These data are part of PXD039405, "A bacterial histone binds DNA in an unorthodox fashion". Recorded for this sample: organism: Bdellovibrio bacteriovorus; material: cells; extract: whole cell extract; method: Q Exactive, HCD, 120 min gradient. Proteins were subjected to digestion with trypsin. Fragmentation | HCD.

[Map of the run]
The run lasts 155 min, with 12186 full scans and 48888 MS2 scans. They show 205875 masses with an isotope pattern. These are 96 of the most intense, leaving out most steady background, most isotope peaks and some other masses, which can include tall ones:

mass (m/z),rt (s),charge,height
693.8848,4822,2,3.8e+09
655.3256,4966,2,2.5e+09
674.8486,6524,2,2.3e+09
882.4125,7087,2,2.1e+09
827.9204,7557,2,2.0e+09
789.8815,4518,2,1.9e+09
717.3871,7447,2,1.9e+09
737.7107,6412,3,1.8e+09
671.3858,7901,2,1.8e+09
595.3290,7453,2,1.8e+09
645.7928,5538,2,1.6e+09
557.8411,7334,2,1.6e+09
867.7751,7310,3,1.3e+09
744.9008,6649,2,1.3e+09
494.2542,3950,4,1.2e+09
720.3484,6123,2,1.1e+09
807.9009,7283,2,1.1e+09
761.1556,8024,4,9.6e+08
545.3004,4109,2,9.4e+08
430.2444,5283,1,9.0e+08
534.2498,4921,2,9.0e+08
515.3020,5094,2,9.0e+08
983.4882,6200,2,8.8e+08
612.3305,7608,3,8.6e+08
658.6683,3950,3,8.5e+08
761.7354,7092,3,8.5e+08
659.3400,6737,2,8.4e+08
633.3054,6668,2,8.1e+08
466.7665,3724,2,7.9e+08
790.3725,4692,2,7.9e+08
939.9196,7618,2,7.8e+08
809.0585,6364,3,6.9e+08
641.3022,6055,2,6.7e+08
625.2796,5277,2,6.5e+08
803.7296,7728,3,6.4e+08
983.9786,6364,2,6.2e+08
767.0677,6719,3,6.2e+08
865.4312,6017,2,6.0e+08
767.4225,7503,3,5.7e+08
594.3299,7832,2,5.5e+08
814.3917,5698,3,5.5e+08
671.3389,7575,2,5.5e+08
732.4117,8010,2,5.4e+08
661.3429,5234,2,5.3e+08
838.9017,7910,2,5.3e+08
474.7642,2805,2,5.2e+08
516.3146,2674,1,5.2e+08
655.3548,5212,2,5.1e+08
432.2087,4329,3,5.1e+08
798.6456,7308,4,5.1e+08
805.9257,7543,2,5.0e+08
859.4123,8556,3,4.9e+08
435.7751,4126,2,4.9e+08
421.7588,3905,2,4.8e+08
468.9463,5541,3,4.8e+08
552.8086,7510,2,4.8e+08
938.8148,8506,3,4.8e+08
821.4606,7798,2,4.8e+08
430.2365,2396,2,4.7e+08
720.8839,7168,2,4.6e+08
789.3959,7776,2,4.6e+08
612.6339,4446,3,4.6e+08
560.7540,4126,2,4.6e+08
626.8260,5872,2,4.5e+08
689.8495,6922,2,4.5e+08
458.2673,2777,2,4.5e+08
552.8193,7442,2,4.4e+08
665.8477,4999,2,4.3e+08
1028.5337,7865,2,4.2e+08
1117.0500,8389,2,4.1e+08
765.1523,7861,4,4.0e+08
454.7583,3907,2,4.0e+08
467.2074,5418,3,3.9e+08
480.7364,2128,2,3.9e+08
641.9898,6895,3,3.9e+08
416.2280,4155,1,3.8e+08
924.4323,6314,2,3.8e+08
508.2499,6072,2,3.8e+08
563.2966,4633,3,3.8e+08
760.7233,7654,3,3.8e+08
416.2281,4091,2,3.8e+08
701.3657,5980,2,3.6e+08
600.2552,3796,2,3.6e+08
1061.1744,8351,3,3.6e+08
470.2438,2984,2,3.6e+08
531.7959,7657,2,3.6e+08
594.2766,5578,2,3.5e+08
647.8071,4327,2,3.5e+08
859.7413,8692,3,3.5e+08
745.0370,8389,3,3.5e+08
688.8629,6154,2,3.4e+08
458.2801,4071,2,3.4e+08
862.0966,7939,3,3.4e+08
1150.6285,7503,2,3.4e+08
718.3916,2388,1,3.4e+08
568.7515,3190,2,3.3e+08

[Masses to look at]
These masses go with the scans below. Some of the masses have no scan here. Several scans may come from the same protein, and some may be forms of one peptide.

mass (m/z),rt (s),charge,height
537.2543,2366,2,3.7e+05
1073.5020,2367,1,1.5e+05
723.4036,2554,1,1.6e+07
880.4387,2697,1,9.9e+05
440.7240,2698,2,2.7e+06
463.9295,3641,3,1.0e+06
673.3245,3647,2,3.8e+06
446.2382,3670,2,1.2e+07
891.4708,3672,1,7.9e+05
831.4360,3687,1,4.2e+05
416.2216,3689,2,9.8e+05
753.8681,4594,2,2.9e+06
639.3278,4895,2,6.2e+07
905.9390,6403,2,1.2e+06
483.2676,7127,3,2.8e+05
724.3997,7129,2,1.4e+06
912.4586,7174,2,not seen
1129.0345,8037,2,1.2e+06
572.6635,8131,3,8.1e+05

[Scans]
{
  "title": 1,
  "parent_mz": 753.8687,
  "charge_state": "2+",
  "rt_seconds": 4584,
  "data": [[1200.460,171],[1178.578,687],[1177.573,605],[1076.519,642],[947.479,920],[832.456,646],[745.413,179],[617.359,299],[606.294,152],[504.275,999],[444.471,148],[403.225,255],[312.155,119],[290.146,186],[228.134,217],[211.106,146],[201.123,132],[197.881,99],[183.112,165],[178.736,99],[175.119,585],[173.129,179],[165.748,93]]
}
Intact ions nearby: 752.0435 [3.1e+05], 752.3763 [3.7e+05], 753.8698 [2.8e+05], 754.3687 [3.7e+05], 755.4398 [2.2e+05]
Fragment matches: 175.119 y1, 290.146 y2, 403.225 y3, 504.275 y4, 617.359 y5, 745.413 y6, 832.456 y7, 947.479 y8, 1076.519 y9, 1177.573 y10, 201.123 b2, 183.112 b2-H2O, 312.155 b3-H2O, 173.129 a2, 1178.578 y10 isotope
Peptide candidates:
- LSETEDSQITLDR	confident
From: PAS domain-containing protein (Bd3679, Q6MH77)

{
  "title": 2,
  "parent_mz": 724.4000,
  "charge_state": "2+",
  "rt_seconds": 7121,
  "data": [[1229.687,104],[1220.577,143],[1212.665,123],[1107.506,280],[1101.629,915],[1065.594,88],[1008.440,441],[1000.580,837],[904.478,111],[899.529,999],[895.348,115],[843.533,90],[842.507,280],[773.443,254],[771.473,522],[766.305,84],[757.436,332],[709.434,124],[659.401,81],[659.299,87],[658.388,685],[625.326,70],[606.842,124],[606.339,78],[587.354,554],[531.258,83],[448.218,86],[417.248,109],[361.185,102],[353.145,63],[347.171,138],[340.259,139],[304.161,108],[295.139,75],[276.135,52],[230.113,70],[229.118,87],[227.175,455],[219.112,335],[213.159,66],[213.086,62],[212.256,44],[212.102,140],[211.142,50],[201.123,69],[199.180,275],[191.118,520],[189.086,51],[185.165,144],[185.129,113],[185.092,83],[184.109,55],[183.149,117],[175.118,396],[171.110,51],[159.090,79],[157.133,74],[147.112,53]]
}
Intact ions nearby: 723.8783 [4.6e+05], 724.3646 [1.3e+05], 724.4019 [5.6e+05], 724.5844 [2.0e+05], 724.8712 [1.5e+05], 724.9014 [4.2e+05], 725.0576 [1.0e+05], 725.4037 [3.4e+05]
Fragment matches: 175.118 y1, 304.161 y2, 417.248 y3, 587.354 y5, 658.388 y6, 771.473 y7, 842.507 y8, 899.529 y9, 1000.580 y10, 1101.629 y11, 1229.687 y12, 219.112 b2, 347.171 b3, 448.218 b4, 1212.665 y12-NH3, 606.339 y12-H2O++, 531.258 b5-H2O, 191.118 a2, 157.133 AL-CO internal, 185.129 AL internal, 199.180 LI-CO internal, 212.102 QT-H2O internal, 227.175 LI internal, 230.113 QT internal, 276.135 FQ internal
Peptide candidates:
- AFQTTGALAGLIER	confident
From: Ribosomal RNA small subunit methyltransferase H (rsmH, P62469)

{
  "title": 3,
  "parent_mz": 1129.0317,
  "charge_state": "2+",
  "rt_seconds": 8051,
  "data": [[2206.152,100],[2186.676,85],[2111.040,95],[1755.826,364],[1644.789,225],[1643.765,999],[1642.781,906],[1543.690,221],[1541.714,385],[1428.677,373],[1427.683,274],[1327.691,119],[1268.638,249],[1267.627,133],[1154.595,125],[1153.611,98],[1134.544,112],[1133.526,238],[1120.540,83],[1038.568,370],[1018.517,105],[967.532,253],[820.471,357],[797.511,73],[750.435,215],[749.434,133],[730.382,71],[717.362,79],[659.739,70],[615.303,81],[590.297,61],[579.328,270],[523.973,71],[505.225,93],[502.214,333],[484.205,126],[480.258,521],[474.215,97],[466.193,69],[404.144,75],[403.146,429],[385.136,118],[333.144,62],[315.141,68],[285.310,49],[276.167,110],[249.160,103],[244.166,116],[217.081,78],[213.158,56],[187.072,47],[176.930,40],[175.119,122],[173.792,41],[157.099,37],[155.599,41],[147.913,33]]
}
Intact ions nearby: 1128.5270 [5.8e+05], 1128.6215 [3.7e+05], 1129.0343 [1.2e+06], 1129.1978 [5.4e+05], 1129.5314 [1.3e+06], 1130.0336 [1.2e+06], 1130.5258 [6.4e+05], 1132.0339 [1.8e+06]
Fragment matches: 175.119 y1, 276.167 y2, 480.258 y4, 579.328 y5, 749.434 y7, 820.471 y8, 967.532 y9, 1038.568 y10, 1153.611 y11, 1267.627 y12, 1427.683 y13, 1541.714 y14, 1642.781 y15, 1755.826 y16, 217.081 b2, 403.146 b4, 502.214 b5, 615.303 b6, 385.136 b4-H2O, 484.205 b5-H2O, 1120.540 precursor-NH3++, 157.099 GV internal, 187.072 EG internal, 213.158 VI internal, 1428.677 y13 isotope
Peptide candidates:
- DTEGVITNC(+57.02)NDAFAGLVGFTR	confident
From: PAS domain-containing protein (Bd3679, Q6MH77)

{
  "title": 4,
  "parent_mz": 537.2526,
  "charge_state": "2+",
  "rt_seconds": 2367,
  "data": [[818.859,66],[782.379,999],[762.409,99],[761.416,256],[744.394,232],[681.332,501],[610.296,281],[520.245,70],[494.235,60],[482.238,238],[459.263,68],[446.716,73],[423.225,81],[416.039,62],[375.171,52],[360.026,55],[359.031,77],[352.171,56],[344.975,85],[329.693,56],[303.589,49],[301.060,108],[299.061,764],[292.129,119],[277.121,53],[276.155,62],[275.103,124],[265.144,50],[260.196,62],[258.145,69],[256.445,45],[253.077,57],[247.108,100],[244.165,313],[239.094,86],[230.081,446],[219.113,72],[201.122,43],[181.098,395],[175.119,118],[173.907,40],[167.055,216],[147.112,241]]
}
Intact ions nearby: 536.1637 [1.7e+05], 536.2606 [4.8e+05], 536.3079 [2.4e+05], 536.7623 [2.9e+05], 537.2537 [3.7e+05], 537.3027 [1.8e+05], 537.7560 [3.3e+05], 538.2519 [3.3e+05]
Fragment matches: 175.119 y1, 482.238 y4, 610.296 y5, 681.332 y6, 782.379 y7, 292.129 b2, 446.716 y8-H2O++, 275.103 b2-NH3, 375.171 b3-H2O
Peptide candidates:
- YQTAQGSYR	confident
From: PAS domain-containing protein (Bd3679, Q6MH77)

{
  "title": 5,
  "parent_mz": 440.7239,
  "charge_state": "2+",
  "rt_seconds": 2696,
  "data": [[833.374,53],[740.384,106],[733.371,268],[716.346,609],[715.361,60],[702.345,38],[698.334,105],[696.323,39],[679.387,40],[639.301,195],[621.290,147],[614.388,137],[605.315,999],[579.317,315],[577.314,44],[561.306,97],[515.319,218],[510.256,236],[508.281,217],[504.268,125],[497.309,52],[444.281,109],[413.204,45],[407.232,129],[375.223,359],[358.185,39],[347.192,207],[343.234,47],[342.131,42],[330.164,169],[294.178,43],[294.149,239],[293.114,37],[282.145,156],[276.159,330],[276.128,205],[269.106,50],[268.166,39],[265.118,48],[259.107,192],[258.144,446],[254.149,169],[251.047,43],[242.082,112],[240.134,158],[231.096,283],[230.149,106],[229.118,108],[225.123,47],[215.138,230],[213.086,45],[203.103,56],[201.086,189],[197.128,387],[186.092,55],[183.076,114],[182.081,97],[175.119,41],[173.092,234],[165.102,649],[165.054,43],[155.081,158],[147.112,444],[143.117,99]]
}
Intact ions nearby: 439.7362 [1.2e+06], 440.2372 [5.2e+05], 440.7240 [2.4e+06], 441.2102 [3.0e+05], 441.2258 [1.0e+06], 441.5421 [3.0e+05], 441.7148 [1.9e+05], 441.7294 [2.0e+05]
Fragment matches: 147.112 y1, 276.159 y2, 375.223 y3, 504.268 y4, 605.315 y5, 733.371 y6, 258.144 y2-H2O, 715.361 y6-H2O, 716.346 y6-NH3, 358.185 y6-H2O++, 259.107 b2-NH3, 330.164 TEV internal
Peptide candidates:
- FQTEVEK	confident
From: Ribosomal RNA small subunit methyltransferase H (rsmH, P62469)

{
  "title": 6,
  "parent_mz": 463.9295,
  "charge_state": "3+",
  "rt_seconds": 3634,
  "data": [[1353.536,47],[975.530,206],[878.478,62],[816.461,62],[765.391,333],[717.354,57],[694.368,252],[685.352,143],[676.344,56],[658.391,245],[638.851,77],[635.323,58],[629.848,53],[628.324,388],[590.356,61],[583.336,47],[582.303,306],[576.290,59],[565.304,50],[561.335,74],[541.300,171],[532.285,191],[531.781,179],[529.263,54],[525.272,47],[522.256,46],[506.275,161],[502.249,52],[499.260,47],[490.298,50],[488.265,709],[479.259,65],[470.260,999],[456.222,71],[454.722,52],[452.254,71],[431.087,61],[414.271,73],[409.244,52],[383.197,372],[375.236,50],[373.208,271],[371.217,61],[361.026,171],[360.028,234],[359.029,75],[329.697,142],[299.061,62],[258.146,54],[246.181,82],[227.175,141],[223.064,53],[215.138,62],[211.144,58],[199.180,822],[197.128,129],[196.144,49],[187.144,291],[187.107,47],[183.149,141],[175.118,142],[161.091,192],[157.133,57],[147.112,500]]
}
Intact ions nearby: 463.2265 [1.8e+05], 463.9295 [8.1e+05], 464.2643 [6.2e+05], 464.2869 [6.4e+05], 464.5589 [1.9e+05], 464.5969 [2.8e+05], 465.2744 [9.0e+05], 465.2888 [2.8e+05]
Fragment matches: 147.112 y1, 373.208 y3, 187.107 y3++, 470.260 y4, 541.300 y5, 628.324 y6, 765.391 y7, 383.197 y7++, 878.478 y8, 975.530 y9, 488.265 y9++, 531.781 y10++, 582.303 y11++, 638.851 y12++, 227.175 b2, 258.146 y2-H2O, 452.254 y4-H2O, 479.259 y9-H2O++, 629.848 y12-H2O++, 199.180 a2, 183.149 PL-CO internal, 187.144 LT-CO internal, 197.128 LT-H2O internal, 211.144 PL internal, 215.138 LT internal, 532.285 y10++ isotope
Peptide candidates:
- LLTSPLHSAPPEK	confident
From: PAS domain-containing protein (Bd3679, Q6MH77)

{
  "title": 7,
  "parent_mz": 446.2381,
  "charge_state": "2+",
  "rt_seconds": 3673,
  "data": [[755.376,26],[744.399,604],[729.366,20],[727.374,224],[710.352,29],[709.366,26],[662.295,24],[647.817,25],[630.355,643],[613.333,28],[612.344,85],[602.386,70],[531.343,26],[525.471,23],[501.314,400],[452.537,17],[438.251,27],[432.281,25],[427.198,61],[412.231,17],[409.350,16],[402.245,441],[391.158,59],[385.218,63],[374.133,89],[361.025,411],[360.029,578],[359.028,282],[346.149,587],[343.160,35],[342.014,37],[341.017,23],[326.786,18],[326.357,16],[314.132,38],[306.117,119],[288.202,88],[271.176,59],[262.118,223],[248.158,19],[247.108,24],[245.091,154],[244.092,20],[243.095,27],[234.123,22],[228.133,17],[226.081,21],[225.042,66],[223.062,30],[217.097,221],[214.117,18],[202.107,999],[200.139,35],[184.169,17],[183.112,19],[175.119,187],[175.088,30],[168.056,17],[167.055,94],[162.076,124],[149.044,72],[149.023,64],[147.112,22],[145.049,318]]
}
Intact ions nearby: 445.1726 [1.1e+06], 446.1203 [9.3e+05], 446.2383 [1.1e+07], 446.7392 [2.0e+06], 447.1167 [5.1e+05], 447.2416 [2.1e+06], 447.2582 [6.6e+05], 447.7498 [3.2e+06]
Fragment matches: 175.119 y1, 288.202 y2, 402.245 y3, 501.314 y4, 630.355 y5, 744.399 y6, 262.118 b2, 391.158 b3, 271.176 y2-NH3, 385.218 y3-NH3, 612.344 y5-H2O, 613.333 y5-NH3, 727.374 y6-NH3, 245.091 b2-NH3, 374.133 b3-NH3, 234.123 a2, 200.139 NI-CO internal, 214.117 VN internal, 226.081 NE-H2O internal, 228.133 NI internal, 244.092 NE internal, 343.160 NEV internal
Peptide candidates:
- FNEVNIR	confident
From: NADH-quinone oxidoreductase subunit K (nuoK, Q6MGN5)

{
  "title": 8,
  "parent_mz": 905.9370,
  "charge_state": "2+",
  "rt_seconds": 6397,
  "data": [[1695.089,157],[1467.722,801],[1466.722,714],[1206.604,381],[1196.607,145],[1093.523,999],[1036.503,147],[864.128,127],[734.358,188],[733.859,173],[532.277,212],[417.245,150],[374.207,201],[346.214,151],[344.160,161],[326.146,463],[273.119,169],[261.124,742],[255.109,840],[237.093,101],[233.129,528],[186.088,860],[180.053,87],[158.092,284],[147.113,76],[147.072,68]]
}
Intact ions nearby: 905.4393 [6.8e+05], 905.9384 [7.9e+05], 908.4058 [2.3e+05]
Fragment matches: 147.113 y1, 346.214 y3, 417.245 y4, 532.277 y5, 1036.503 y9, 1093.523 y10, 1206.604 y11, 1466.722 y13, 733.859 y13++, 186.088 b2, 273.119 b3, 344.160 b4, 255.109 b3-H2O, 326.146 b4-H2O, 158.092 a2, 233.129 PY-CO internal, 261.124 PY internal, 374.207 PYI internal, 734.358 y13++ isotope, 1467.722 y13 isotope
Peptide candidates:
- NASAPYIGFEEVDAAQK at M+1	confident
From: Cell wall surface anchor family protein (Bd3266, Q6MIA1)

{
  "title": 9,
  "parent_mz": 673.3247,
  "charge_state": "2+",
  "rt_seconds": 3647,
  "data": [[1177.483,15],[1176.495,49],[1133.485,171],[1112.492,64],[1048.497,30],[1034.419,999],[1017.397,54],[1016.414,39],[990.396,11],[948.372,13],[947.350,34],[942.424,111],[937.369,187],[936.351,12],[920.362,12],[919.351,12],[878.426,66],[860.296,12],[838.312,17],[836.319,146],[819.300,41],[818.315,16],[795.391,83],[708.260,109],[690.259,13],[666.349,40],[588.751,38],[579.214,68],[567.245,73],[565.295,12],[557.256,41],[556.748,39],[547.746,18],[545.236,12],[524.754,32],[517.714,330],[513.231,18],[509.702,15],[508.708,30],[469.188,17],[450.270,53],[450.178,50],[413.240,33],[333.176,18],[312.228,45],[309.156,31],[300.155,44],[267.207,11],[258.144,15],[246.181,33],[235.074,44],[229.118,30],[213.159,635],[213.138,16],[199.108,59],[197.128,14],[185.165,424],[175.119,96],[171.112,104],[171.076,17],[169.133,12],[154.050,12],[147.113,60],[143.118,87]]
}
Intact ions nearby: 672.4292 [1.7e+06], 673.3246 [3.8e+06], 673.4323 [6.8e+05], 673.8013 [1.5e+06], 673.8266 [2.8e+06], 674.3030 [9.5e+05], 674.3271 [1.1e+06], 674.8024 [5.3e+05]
Fragment matches: 175.119 y1, 450.178 y3, 579.214 y4, 708.260 y5, 836.319 y6, 937.369 y7, 469.188 y7++, 1034.419 y8, 517.714 y8++, 1133.485 y9, 567.245 y9++, 213.159 b2, 312.228 b3, 818.315 y6-H2O, 819.300 y6-NH3, 919.351 y7-H2O, 1016.414 y8-H2O, 1017.397 y8-NH3, 508.708 y8-H2O++, 185.165 a2, 169.133 VP-CO internal, 171.112 PT-CO internal, 197.128 VP internal, 199.108 PT internal, 920.362 y7-H2O isotope
Peptide candidates:
- VIVPTQEEC(+57.02)DR	confident
From: Ribosomal RNA small subunit methyltransferase H (rsmH, P62469)

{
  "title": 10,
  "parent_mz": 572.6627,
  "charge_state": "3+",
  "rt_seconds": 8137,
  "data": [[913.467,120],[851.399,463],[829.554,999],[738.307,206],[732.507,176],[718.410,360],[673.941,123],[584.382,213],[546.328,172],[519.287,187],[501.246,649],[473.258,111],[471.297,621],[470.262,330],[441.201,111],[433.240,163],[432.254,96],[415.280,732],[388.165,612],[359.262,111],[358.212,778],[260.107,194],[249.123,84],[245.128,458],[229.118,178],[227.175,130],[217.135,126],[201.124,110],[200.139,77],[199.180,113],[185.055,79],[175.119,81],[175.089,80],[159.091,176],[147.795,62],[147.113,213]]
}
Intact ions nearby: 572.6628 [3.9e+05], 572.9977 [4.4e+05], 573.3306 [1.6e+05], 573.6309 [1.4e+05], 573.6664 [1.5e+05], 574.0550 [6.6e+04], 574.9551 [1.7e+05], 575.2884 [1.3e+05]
Fragment matches: 147.113 y1, 359.262 y3, 732.507 y6, 829.554 y7, 415.280 y7++, 260.107 b2, 388.165 b3, 501.246 b4, 358.212 PFL internal, 470.262 QILD internal, 471.297 PFLL internal, 584.382 PFLLI internal
Peptide candidates:
- MQQILDSAPFLLIVK	confident
From: PAS domain-containing protein (Bd3679, Q6MH77)

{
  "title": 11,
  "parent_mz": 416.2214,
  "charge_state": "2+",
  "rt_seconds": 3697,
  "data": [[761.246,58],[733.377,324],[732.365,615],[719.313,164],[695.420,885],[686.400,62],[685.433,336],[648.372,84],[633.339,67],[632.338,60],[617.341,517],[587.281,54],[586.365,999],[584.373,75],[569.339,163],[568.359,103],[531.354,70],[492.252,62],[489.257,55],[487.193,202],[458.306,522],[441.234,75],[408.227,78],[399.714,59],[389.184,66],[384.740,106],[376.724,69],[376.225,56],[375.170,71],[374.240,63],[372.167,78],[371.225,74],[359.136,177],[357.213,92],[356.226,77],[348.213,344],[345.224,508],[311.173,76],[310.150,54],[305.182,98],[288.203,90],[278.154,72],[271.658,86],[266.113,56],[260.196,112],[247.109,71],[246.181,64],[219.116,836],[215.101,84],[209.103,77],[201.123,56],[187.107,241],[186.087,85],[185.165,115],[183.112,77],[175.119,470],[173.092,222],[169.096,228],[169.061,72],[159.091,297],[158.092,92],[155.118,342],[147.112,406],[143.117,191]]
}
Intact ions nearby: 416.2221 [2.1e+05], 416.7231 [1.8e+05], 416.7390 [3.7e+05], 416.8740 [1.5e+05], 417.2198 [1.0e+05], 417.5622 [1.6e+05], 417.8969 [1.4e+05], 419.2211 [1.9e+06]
Fragment matches: 147.112 y1, 246.181 y2, 374.240 y3, 617.341 y5, 732.365 y6, 215.101 b2, 356.226 y3-H2O, 357.213 y3-NH3, 187.107 a2, 159.091 W immonium
Peptide candidates:
- VDGWQVK	fairly confident
From: Ribosomal RNA small subunit methyltransferase H (rsmH, P62469)

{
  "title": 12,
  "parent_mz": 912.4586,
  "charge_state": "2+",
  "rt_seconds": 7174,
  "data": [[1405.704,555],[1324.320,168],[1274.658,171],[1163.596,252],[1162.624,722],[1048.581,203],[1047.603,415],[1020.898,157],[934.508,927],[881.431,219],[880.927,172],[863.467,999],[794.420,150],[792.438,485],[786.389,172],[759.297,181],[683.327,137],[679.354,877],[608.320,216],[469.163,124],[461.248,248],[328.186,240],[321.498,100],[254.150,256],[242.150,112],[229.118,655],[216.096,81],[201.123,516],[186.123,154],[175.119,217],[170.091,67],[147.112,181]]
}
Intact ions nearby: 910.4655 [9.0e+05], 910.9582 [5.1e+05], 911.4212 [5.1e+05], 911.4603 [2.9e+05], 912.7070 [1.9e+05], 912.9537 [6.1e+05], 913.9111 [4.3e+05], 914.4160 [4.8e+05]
Fragment matches: 175.119 y1, 461.248 y4, 608.320 y5, 679.354 y6, 792.438 y7, 863.467 y8, 934.508 y9, 1047.603 y10, 1162.624 y11, 1405.704 y13, 254.150 b3-H2O, 759.297 b7-H2O, 201.123 TV internal, 229.118 DL internal
Peptide candidates:
- ATVM(+15.99)DQDLAAIAFAQSR	fairly confident
From: Ribosomal RNA small subunit methyltransferase H (rsmH, P62469)

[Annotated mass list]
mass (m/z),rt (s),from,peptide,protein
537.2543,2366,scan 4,YQTAQGSYR,PAS domain-containing protein (Q6MH77)
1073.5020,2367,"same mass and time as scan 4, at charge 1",YQTAQGSYR,PAS domain-containing protein (Q6MH77)
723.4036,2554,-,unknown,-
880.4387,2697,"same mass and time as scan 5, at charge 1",FQTEVEK,rsmH
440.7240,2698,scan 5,FQTEVEK,rsmH
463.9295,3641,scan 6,LLTSPLHSAPPEK,PAS domain-containing protein (Q6MH77)
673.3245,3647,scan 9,VIVPTQEEC(+57.02)DR,rsmH
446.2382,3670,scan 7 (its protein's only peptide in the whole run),FNEVNIR,nuoK (rests on one peptide)
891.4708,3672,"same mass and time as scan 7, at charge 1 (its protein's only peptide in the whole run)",FNEVNIR,nuoK (rests on one peptide)
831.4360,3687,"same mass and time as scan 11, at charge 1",VDGWQVK,rsmH
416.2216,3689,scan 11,VDGWQVK,rsmH
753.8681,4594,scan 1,LSETEDSQITLDR,PAS domain-containing protein (Q6MH77)
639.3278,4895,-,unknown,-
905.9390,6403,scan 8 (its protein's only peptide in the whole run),NASAPYIGFEEVDAAQK at M+1,Cell wall surface anchor family protein (Q6MIA1) (rests on one peptide)
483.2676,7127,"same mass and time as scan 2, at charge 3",AFQTTGALAGLIER,rsmH
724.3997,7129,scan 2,AFQTTGALAGLIER,rsmH
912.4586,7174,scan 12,ATVM(+15.99)DQDLAAIAFAQSR,rsmH
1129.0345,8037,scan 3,DTEGVITNC(+57.02)NDAFAGLVGFTR,PAS domain-containing protein (Q6MH77)
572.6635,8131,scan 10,MQQILDSAPFLLIVK,PAS domain-containing protein (Q6MH77)

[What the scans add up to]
- Scans 1, 3, 4, 6 and 10: 5 peptides of PAS domain-containing protein (Bd3679, Q6MH77). These scans cover residues 93-105, 178-186, 218-253 and 263-275 of its 326 residues.
- Scans 2, 5, 9, 11 and 12: 5 peptides of Ribosomal RNA small subunit methyltransferase H (rsmH, P62469). These scans cover residues 79-102, 204-224 and 295-305 of its 328 residues.